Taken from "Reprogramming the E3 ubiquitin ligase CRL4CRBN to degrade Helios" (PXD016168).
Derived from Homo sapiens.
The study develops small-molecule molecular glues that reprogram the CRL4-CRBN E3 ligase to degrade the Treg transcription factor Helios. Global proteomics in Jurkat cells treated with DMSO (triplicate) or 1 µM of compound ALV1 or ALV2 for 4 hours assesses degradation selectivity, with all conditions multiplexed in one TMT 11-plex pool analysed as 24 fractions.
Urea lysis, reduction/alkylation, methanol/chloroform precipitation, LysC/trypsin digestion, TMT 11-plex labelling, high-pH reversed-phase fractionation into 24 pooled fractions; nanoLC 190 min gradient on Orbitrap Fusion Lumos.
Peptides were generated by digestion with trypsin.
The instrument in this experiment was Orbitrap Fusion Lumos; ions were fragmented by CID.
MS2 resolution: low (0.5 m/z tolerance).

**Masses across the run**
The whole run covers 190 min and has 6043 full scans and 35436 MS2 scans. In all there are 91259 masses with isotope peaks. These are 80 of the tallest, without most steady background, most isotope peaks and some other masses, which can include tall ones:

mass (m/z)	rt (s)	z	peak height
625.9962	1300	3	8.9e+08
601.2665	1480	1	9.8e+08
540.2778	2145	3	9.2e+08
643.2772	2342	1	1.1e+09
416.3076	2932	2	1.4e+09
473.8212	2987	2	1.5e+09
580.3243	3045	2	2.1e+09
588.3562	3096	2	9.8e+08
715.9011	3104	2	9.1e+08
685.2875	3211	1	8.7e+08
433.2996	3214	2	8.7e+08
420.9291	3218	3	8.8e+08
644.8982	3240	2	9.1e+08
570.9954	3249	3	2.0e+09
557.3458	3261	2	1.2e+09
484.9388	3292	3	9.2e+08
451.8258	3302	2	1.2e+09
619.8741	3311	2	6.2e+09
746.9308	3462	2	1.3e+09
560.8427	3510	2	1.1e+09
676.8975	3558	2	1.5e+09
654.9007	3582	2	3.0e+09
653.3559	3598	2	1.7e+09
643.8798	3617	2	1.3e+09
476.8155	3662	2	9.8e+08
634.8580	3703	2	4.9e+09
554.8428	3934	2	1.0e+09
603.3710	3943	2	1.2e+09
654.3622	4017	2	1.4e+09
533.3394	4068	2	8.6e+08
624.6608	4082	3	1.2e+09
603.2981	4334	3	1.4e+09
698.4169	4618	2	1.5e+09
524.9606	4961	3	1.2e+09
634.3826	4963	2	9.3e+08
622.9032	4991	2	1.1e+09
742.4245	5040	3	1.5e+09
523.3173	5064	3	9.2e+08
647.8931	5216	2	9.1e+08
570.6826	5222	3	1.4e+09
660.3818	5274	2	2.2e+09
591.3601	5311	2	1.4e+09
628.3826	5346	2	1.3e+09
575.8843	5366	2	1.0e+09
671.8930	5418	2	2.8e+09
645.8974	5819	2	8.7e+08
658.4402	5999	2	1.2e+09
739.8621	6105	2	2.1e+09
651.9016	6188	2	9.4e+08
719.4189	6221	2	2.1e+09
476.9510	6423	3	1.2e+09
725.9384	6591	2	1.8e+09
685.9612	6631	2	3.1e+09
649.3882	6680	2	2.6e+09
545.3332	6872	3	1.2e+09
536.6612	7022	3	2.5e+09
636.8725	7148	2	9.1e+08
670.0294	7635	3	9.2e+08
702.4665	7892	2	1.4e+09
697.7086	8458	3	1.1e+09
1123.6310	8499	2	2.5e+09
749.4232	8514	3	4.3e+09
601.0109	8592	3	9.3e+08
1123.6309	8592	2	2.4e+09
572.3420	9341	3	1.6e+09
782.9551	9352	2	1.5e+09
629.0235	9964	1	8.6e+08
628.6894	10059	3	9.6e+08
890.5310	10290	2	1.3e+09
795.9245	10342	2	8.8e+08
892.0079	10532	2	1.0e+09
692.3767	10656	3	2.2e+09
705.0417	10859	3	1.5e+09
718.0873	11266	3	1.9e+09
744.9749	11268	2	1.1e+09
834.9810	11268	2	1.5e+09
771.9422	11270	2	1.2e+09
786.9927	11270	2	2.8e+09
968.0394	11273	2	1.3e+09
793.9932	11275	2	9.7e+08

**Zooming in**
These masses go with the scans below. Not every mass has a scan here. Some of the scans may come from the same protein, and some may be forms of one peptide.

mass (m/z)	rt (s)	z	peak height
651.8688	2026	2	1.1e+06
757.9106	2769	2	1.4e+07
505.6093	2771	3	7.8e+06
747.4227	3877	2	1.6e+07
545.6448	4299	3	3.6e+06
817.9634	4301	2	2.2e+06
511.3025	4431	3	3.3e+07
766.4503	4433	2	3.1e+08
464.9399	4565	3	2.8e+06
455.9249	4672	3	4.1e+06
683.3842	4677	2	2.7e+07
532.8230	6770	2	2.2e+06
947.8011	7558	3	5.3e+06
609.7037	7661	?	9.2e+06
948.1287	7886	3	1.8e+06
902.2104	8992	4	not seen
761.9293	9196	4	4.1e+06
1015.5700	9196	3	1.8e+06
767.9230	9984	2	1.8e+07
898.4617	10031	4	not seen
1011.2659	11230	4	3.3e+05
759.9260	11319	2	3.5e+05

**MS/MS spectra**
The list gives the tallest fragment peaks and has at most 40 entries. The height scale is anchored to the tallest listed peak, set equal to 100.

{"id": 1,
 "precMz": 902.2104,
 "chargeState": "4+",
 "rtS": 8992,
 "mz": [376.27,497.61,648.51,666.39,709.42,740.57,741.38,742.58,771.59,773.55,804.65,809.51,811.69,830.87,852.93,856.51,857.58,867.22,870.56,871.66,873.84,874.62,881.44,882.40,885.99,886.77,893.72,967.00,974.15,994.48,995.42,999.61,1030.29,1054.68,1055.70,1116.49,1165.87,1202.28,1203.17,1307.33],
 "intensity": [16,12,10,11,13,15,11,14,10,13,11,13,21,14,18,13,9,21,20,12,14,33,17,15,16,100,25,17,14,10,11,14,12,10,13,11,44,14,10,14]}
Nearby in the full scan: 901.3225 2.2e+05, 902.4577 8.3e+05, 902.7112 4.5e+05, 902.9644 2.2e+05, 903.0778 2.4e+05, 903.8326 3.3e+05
Best match: [TMT6plex]-GVM[Oxidation]TTGSDIGFSVIQAHDVQNPLHFGEM[Oxidation]K[TMT6plex] (confidence 90%)
From: Nuclear pore membrane glycoprotein 210 (NUP210, Q8TEM1)
Peaks accounted for: y1 at 376.27 | y15^3 at 666.39 | y4 at 709.42 | y5 at 856.51 | b17^2 at 974.15 | b8 at 994.48 | b21^2 at 1202.28 | b23^2 at 1307.33

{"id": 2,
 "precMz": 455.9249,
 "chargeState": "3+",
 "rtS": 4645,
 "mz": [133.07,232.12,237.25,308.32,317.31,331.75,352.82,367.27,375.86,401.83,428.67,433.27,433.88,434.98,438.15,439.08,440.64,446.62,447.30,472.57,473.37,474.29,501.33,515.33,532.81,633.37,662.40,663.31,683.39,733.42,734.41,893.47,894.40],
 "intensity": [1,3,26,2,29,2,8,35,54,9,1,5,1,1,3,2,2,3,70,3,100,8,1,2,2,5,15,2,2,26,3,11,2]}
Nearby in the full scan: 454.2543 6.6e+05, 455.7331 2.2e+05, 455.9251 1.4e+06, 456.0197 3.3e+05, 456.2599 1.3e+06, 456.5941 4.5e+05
Best match: [TMT6plex]-GDLFAC[Carbamidomethyl]PK[TMT6plex] (confidence 99%)
From: ADP-ribose glycohydrolase OARD1 (OARD1, Q9Y530)
Peaks accounted for: y2^2 at 237.25 | y3^2 at 317.31 | y4^2 at 352.82 | b5^2 at 367.27 | b6-H2O^2 at 438.15 | b6^2 at 447.30 | y2 at 473.37 | y2 iso1 at 474.29 | b3 at 515.33 | y3 at 633.37 | b4 at 662.40 | b4 iso1 at 663.31 | b5 at 733.42 | b5 iso1 at 734.41 | b6 at 893.47 | b6 iso1 at 894.40

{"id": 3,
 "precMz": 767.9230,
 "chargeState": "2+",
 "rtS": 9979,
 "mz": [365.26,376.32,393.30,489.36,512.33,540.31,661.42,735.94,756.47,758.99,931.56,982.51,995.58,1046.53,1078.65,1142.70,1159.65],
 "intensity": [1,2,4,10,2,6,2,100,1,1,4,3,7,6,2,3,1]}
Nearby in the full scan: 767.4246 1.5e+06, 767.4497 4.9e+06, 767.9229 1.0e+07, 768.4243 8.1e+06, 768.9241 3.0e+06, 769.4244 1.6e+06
Best match: [TMT6plex]-YFPFM[Oxidation]DLK[TMT6plex] (confidence 99%)
From: Nuclear pore membrane glycoprotein 210 (NUP210, Q8TEM1)
Peaks accounted for: a1 at 365.26 | y1 at 376.32 | b1 at 393.30 | y2 at 489.36 | a2 at 512.33 | b2 at 540.31 | b5 at 931.56 | y6 at 995.58 | b6 at 1046.53 | y7 at 1142.70 | b7 at 1159.65

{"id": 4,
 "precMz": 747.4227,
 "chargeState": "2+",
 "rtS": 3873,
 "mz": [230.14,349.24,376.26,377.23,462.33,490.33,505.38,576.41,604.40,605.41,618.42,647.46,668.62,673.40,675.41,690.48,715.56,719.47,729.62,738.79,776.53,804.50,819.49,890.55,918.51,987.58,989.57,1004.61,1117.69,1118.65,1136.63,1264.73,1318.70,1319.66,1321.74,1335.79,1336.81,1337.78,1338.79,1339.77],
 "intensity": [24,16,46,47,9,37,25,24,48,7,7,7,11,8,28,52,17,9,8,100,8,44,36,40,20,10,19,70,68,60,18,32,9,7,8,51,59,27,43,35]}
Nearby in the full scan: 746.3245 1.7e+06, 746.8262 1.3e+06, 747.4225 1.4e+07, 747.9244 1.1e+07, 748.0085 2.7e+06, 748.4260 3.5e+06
Best match: [TMT6plex]-FLNAENAQ[Deamidated]K[TMT6plex] (confidence 99%)
From: Ran-specific GTPase-activating protein (RANBP1, P43487)
Peaks accounted for: a1 at 349.24 | y1 at 376.26 | b1 at 377.23 | a2 at 462.33 | b2 at 490.33 | y2 at 505.38 | y3 or a3 at 576.41 | b3 at 604.40 | b3 iso1 at 605.41 | a4 at 647.46 | y4-NH3 at 673.40 | b4 at 675.41 | y4 at 690.48 | precursor-H2O^2 at 738.79 | a5 at 776.53 | b5 at 804.50 | y5 at 819.49 | y6 at 890.55 | b6 at 918.51 | y7-NH3 at 987.58 | b7 at 989.57 | y7 at 1004.61 | y8 at 1117.69

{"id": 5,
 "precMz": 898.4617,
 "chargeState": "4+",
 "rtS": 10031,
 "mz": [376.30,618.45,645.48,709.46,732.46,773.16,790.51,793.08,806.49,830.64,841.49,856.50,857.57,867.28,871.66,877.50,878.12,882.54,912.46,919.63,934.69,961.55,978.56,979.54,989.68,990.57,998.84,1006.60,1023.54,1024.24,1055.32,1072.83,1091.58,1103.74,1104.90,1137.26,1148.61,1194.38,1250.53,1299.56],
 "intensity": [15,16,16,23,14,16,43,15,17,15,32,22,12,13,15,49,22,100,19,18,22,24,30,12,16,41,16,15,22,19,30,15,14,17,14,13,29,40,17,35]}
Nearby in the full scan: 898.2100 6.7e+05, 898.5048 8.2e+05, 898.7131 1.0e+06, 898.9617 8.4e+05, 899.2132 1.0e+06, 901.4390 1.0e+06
Best match: [TMT6plex]-GVMTTGSDIGFSVIQAHDVQNPLHFGEM[Oxidation]K[TMT6plex] via the M+1 peak (confidence 95%)
From: Nuclear pore membrane glycoprotein 210 (NUP210, Q8TEM1)
Peaks accounted for: y1 at 376.30 | b4 at 618.45 | y4 at 709.46 | y11^2 at 773.16 | y12^2 at 830.64 | y5 at 856.50 | y5 iso1 at 857.57 | y21^3 at 871.66 | b24^3 at 912.46 | y14^2 at 934.69 | b25^3 or b8-NH3 at 961.55 | b8 at 978.56 | b8 iso1 at 979.54 | y15-H2O^2 at 989.68 | y15^2 at 998.84 | b18^2 or b27^3 at 1023.54 | y16^2 at 1055.32 | b9 at 1091.58 | b20^2 at 1137.26 | b10 at 1148.61 | b21^2 at 1194.38 | y20^2 at 1250.53 | b23^2 at 1299.56

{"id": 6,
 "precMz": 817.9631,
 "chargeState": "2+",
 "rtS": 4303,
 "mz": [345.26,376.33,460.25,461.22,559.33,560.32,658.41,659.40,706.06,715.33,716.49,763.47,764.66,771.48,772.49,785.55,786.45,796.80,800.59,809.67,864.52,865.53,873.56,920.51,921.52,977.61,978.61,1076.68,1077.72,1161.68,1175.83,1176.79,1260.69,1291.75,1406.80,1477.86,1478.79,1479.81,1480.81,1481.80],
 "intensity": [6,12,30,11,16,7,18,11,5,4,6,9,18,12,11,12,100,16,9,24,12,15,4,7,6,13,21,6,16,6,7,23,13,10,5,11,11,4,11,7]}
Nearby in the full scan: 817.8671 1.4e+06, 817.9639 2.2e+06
Best match: [TMT6plex]-DDVVLTC[Carbamidomethyl]QVK[TMT6plex] (confidence 99%)
From: Signal-regulatory protein gamma (SIRPG, Q9P1W8)
Peaks accounted for: b1 at 345.26 | y1 at 376.33 | b2 at 460.25 | b2 iso1 at 461.22 | b3 at 559.33 | b3 iso1 at 560.32 | b4 at 658.41 | y4 at 763.47 | b5 at 771.48 | y5 at 864.52 | y6 at 977.61 | y7 at 1076.68 | y8 at 1175.83

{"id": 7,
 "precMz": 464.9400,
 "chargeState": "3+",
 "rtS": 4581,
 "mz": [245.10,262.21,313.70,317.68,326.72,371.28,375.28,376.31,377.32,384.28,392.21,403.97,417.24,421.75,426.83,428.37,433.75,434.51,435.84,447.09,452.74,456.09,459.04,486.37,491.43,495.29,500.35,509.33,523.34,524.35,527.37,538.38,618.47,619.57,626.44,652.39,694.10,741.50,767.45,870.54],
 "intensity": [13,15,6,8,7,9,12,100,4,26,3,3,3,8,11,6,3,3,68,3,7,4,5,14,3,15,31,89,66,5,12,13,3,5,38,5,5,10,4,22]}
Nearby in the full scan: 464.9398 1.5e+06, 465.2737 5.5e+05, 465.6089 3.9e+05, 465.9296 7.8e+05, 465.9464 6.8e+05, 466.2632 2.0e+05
Best match: RLGSLVDEFK[TMT6plex] (confidence 99%)
From: X-ray repair cross-complementing protein 6 (XRCC6, P12956)
Peaks accounted for: y2^2 at 262.21 | b6^2 at 313.70 | y3^2 at 326.72 | b7^2 at 371.28 | y1 at 376.31 | y1 iso1 at 377.32 | y4^2 at 384.28 | b8-H2O^2 at 426.83 | y5^2 at 433.75 | b8^2 at 435.84 | b9-H2O^2 at 500.35 | b9^2 at 509.33 | y2 at 523.34 | y2 iso1 at 524.35 | b5 at 527.37 | b6 at 626.44 | y3 at 652.39 | b7 at 741.50 | y4 at 767.45 | b8 at 870.54

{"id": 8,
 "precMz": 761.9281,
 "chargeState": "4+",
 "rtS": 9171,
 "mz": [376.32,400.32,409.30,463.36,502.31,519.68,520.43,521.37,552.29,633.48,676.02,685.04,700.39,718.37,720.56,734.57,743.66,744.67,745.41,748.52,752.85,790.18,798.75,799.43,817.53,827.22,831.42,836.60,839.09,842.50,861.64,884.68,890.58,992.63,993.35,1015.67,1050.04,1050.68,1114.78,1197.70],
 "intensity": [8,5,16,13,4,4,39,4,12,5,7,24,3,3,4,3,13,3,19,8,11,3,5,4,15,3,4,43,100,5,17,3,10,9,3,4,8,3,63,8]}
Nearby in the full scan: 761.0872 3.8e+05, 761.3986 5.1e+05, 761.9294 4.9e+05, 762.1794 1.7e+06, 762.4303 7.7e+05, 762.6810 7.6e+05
Best match: [TMT6plex]-K[TMT6plex]QPPQIESFYPPLDEPSIGSK[TMT6plex] (confidence 99%)
From: Nibrin (NBN, O60934)
Peaks accounted for: y1 at 376.32 | y6^2 at 409.30 | y2 at 463.36 | y3-H2O at 502.31 | y3 at 520.43 | y3 iso1 at 521.37 | y4 at 633.48 | y11-H2O^2 at 676.02 | y11^2 at 685.04 | y5 at 720.56 | y6-H2O at 799.43 | y6 at 817.53 | b10^2 at 839.09 | b13^2 at 992.63 | b14^2 at 1050.04 | b15^2 at 1114.78 | b17-H2O^2 at 1197.70

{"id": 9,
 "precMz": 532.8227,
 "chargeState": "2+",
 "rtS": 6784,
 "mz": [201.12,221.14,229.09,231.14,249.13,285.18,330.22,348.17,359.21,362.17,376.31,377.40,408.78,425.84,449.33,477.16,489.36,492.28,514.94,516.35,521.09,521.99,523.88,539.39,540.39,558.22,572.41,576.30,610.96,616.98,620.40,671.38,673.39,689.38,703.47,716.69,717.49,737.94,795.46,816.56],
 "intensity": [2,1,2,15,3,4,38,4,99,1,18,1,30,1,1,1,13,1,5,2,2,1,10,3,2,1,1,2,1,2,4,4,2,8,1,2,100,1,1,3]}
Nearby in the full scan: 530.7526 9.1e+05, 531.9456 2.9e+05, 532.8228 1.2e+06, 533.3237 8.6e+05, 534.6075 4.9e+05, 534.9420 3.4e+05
Best match: FTVPMLK[TMT6plex] (confidence 99%)
From: X-ray repair cross-complementing protein 6 (XRCC6, P12956)
Peaks accounted for: b2-H2O at 231.14 | b2 at 249.13 | b3-H2O at 330.22 | b3 at 348.17 | y4^2 or y1-NH3 at 359.21 | y1 at 376.31 | y1 iso1 at 377.40 | y5^2 at 408.78 | y2 at 489.36 | precursor-H2O^2 at 523.88 | b5 at 576.30 | y3 at 620.40 | b6-H2O at 671.38 | b6 at 689.38 | y4 at 717.49 | y5 at 816.56

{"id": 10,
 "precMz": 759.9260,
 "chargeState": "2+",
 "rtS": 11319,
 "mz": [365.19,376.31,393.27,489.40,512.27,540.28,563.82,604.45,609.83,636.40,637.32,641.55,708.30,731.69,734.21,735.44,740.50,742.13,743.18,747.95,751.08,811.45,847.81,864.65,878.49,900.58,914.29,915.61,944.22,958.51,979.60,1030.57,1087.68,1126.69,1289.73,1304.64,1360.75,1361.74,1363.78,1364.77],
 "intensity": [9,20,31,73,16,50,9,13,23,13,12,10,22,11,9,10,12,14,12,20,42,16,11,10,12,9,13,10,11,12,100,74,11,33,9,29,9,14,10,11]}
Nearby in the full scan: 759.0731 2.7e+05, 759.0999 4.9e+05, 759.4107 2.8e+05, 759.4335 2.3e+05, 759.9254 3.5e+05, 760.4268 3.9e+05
Compared with scan 3, the neutral mass is about 15.99 Da lighter. The peaks in common include that scan's b1, b2, y1 and y2. Moved by the same mass: that scan's b5 to 915.61, b6 to 1030.57, y6 to 979.60, y7 to 1126.69.
Best match: [TMT6plex]-YFPFMDLK[TMT6plex] (confidence 99%)
From: Nuclear pore membrane glycoprotein 210 (NUP210, Q8TEM1)
Peaks accounted for: a1 at 365.19 | y1 at 376.31 | b1 at 393.27 | y2 at 489.40 | a2 at 512.27 | b2 at 540.28 | y7^2 at 563.82 | y3 at 604.45 | y4 at 735.44 | precursor-H2O^2 at 751.08 | b5 at 915.61 | y6 at 979.60 | b6 at 1030.57 | y7 at 1126.69

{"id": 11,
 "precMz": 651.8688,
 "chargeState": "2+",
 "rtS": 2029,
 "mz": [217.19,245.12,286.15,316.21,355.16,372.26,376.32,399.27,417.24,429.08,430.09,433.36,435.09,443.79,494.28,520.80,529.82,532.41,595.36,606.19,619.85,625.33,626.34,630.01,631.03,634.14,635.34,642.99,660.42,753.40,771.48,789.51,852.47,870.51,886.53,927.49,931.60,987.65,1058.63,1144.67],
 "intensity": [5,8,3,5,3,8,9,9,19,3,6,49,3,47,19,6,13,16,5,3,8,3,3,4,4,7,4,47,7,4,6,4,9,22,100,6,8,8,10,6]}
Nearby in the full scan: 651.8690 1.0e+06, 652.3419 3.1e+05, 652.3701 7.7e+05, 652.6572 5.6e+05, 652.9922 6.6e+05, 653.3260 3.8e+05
Best match: IMATPEQVGK[TMT6plex] (confidence 99%)
From: X-ray repair cross-complementing protein 6 (XRCC6, P12956)
Peaks accounted for: a2 at 217.19 | b2 at 245.12 | b3 at 316.21 | y1 at 376.32 | b4-H2O at 399.27 | b4 at 417.24 | y2 at 433.36 | y6^2 at 443.79 | y7^2 at 494.28 | y8-H2O^2 at 520.80 | y8^2 at 529.82 | y3 at 532.41 | y9^2 at 595.36 | b6-H2O at 625.33 | b6-NH3 at 626.34 | precursor-H2O^2 at 642.99 | y4 at 660.42 | b7-H2O at 753.40 | y5 at 789.51 | b8-H2O at 852.47 | b8 at 870.51 | y6 at 886.53 | b9 at 927.49 | y7 at 987.65 | y8 at 1058.63

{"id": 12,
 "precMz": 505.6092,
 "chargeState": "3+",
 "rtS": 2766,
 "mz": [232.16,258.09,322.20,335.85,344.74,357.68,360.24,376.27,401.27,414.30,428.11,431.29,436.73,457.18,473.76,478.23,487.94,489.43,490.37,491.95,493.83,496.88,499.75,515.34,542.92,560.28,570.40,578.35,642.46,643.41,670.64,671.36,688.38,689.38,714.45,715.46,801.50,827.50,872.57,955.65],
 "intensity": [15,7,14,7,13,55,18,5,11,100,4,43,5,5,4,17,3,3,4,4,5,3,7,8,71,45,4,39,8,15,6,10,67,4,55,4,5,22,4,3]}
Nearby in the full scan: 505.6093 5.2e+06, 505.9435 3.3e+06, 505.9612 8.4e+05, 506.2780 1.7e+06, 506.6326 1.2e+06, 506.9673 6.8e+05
Best match: [TMT6plex]-DAVQALQEAQGR (confidence 99%)
From: C-type lectin domain family 11 member A (CLEC11A, Q9Y240)
Peaks accounted for: y2 at 232.16 | b4^2 at 322.20 | y6-H2O^2 at 335.85 | y6^2 at 344.74 | y3 at 360.24 | y7^2 at 401.27 | b6^2 at 414.30 | y4 at 431.29 | y8^2 at 436.73 | b7^2 at 478.23 | y9-H2O^2 at 491.95 | b3 at 515.34 | b8^2 at 542.92 | y5 at 560.28 | b9^2 at 578.35 | b10^2 at 642.46 | b4 at 643.41 | y6 at 688.38 | y6 iso1 at 689.38 | b5 at 714.45 | b5 iso1 at 715.46 | y7 at 801.50 | b6 at 827.50 | y8 at 872.57 | b7 at 955.65

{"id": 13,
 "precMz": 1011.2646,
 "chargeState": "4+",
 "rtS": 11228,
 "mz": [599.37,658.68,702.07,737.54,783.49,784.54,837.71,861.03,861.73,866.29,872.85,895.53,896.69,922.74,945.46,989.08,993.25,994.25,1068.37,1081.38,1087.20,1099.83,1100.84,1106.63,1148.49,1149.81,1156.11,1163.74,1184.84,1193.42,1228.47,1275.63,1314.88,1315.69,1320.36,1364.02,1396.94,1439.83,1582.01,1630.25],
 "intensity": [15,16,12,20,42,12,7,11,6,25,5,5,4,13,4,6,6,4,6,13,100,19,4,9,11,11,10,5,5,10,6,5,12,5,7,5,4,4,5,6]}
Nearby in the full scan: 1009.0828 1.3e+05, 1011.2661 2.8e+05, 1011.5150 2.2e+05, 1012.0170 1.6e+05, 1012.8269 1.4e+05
Best match: [TMT6plex]-QIQPSPPWSYDQSYQYLGSIASPSVHPATPISPGR via the M+1 peak (confidence 85%)
From: Runt-related transcription factor 1 (RUNX1, Q01196)
Peaks accounted for: b3 at 599.37 | y13^2 at 658.68 | y14^2 at 702.07 | y15^2 at 737.54 | b5 at 783.49 | b5 iso1 at 784.54 | y17^2 at 837.71 | y18^2 at 866.29 | y9 at 895.53 | y19^2 at 922.74 | y21^2 at 1068.37 | y30^3 at 1087.20 | y32^3 at 1148.49 | y22^2 at 1149.81 | b17^2 at 1156.11 | b8 at 1163.74 | y23^2 at 1193.42 | b20-H2O^2 at 1275.63 | y25^2 at 1314.88 | b21^2 at 1320.36 | y27^2 at 1439.83 | y30^2 at 1630.25

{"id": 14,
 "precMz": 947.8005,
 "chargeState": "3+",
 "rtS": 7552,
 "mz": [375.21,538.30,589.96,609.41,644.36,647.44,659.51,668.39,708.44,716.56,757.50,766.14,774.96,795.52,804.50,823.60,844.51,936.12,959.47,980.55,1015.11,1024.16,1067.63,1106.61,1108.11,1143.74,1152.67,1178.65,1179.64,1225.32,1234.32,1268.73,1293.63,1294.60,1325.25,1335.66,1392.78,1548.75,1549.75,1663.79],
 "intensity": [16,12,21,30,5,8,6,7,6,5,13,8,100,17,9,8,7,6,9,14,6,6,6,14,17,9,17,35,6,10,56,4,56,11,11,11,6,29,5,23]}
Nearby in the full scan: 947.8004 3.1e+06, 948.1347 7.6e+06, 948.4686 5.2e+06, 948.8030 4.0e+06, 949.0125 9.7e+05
Best match: [TMT6plex]-NGNELSDFQTNVDPTGQSVAYSIR (confidence 99%)
From: Signal-regulatory protein gamma (SIRPG, Q9P1W8)
Peaks accounted for: y3 at 375.21 | y4 at 538.30 | y11^2 at 589.96 | y5 at 609.41 | b4 at 644.36 | y12^2 at 647.44 | b10^2 at 668.39 | y6 at 708.44 | b5 at 757.50 | b12-H2O^2 at 766.14 | b12^2 at 774.96 | y7 at 795.52 | y15^2 at 804.50 | b13-H2O^2 at 823.60 | b6 at 844.51 | b7 at 959.47 | y9 at 980.55 | b17-H2O^2 at 1015.11 | b17^2 at 1024.16 | b18^2 at 1067.63 | b8 at 1106.61 | b19-H2O^2 at 1108.11 | b20-H2O^2 at 1143.74 | b20^2 at 1152.67 | y11 at 1178.65 | y11 iso1 at 1179.64 | b21-H2O^2 at 1225.32 | b21^2 at 1234.32 | b22-H2O^2 at 1268.73 | y12 at 1293.63 | y12 iso1 at 1294.60 | b23-H2O^2 at 1325.25 | b10 at 1335.66 | y13 at 1392.78 | b12 at 1548.75 | b12 iso1 at 1549.75 | b13 at 1663.79

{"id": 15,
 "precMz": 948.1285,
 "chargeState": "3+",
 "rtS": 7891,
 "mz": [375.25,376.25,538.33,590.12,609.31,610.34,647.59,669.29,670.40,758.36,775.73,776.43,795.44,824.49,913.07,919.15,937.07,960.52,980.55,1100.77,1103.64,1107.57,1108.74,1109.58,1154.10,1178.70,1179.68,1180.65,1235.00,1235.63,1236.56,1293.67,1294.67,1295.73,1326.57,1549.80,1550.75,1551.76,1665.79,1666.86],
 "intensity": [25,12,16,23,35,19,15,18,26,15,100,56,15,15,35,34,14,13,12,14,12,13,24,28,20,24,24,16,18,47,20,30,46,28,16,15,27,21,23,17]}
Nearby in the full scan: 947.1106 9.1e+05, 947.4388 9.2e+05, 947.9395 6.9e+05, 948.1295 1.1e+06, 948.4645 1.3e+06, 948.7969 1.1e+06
Compared with scan 14, this peptide measures about 0.98 Da heavier. Recurring here: that scan's y4, y5, y7, y9, y11, y11^2, y12 and y12^2.
Best match: [TMT6plex]-N[Deamidated]GNELSDFQTNVDPTGQSVAYSIR (confidence 80%); [TMT6plex]-NGN[Deamidated]ELSDFQTNVDPTGQSVAYSIR (confidence 5%)
Too few site-determining ions to place the modification firmly.
From: Signal-regulatory protein gamma (SIRPG, Q9P1W8)
Peaks accounted for (first sequence): y3 at 375.25 | y4 at 538.33 | y11^2 at 590.12 | y5 at 609.31 | y5 iso1 at 610.34 | y12^2 at 647.59 | b5 at 758.36 | b12^2 at 775.73 | y7 at 795.44 | b7 or b16^2 at 960.52 | y9 at 980.55 | b8 at 1107.57 | b19-H2O^2 at 1108.74 | y11 at 1178.70 | b21^2 at 1235.00 | b9 at 1235.63 | b9 iso1 at 1236.56 | y12 at 1293.67 | b12 at 1549.80

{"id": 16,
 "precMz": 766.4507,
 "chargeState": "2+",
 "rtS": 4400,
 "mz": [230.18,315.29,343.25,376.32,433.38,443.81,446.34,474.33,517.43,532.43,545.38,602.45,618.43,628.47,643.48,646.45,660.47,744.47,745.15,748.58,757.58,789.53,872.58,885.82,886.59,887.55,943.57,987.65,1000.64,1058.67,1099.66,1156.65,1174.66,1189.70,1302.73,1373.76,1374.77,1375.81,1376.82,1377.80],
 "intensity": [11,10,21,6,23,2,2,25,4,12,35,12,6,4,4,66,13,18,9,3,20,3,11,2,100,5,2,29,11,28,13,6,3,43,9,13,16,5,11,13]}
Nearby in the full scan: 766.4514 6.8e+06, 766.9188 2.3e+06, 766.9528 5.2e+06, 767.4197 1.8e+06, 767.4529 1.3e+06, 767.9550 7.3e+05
Against scan 11, this peptide measures about 229.16 Da heavier. Recurring here: scan 11's y2, y3, y4, y5, y6, y6^2, y7 and y8. Shifted by that mass: scan 11's b2 to 474.33, b3 to 545.38, b4 to 646.45, b8 to 1099.66, b9 to 1156.65.
Best match: [TMT6plex]-IMATPEQVGK[TMT6plex] (confidence 99%)
From: X-ray repair cross-complementing protein 6 (XRCC6, P12956)
Peaks accounted for: a1 at 315.29 | b1 at 343.25 | y1 at 376.32 | y2 at 433.38 | y6^2 at 443.81 | a2 at 446.34 | b2 at 474.33 | a3 at 517.43 | y3 at 532.43 | b3 at 545.38 | a4 at 618.43 | b4-H2O at 628.47 | y4-NH3 at 643.48 | b4 at 646.45 | y4 at 660.47 | precursor-H2O^2 at 757.58 | y5 at 789.53 | b6 at 872.58 | y6 at 886.59 | y6 iso1 at 887.55 | y7 at 987.65 | b7 at 1000.64 | y8 at 1058.67 | b8 at 1099.66 | b9 at 1156.65 | y9 at 1189.70

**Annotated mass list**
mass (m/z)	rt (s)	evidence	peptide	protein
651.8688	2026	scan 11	IMATPEQVGK[TMT6plex]	XRCC6
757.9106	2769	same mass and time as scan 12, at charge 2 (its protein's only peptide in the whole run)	[TMT6plex]-DAVQALQEAQGR	CLEC11A (rests on one peptide)
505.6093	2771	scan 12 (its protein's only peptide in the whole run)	[TMT6plex]-DAVQALQEAQGR	CLEC11A (rests on one peptide)
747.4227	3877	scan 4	[TMT6plex]-FLNAENAQ[Deamidated]K[TMT6plex]	RANBP1
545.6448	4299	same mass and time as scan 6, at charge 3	[TMT6plex]-DDVVLTC[Carbamidomethyl]QVK[TMT6plex]	SIRPG
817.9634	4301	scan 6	[TMT6plex]-DDVVLTC[Carbamidomethyl]QVK[TMT6plex]	SIRPG
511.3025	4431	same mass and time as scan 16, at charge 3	[TMT6plex]-IMATPEQVGK[TMT6plex]	XRCC6
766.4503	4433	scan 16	[TMT6plex]-IMATPEQVGK[TMT6plex]	XRCC6
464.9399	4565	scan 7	RLGSLVDEFK[TMT6plex]	XRCC6
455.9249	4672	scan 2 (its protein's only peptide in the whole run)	[TMT6plex]-GDLFAC[Carbamidomethyl]PK[TMT6plex]	OARD1 (rests on one peptide)
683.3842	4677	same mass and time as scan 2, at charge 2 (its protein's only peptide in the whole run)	[TMT6plex]-GDLFAC[Carbamidomethyl]PK[TMT6plex]	OARD1 (rests on one peptide)
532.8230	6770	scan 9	FTVPMLK[TMT6plex]	XRCC6
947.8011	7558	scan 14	[TMT6plex]-NGNELSDFQTNVDPTGQSVAYSIR	SIRPG
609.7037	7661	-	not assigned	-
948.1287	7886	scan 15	[TMT6plex]-N[Deamidated]GNELSDFQTNVDPTGQSVAYSIR (site uncertain)	SIRPG
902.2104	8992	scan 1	[TMT6plex]-GVM[Oxidation]TTGSDIGFSVIQAHDVQNPLHFGEM[Oxidation]K[TMT6plex]	NUP210
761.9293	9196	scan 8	[TMT6plex]-K[TMT6plex]QPPQIESFYPPLDEPSIGSK[TMT6plex]	NBN
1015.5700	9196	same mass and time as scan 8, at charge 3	[TMT6plex]-K[TMT6plex]QPPQIESFYPPLDEPSIGSK[TMT6plex]	NBN
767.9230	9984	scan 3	[TMT6plex]-YFPFM[Oxidation]DLK[TMT6plex]	NUP210
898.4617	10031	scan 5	[TMT6plex]-GVMTTGSDIGFSVIQAHDVQNPLHFGEM[Oxidation]K[TMT6plex] via the M+1 peak	NUP210
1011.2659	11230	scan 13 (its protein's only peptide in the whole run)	[TMT6plex]-QIQPSPPWSYDQSYQYLGSIASPSVHPATPISPGR via the M+1 peak	RUNX1 (rests on one peptide)
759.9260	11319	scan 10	[TMT6plex]-YFPFMDLK[TMT6plex]	NUP210

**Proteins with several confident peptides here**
- Scans 1, 3, 5 and 10: 2 peptides of Nuclear pore membrane glycoprotein 210 (NUP210, Q8TEM1). These scans cover residues 501-529 and 1013-1020 of its 1887 residues.
- Scans 6, 14 and 15: 2 peptides of Signal-regulatory protein gamma (SIRPG, Q9P1W8). These scans cover residues 185-208 and 323-332 of its 387 residues.
- Scans 7, 9, 11 and 16: 3 peptides of X-ray repair cross-complementing protein 6 (XRCC6, P12956). These scans cover residues 452-461, 517-526 and 576-582 of its 609 residues.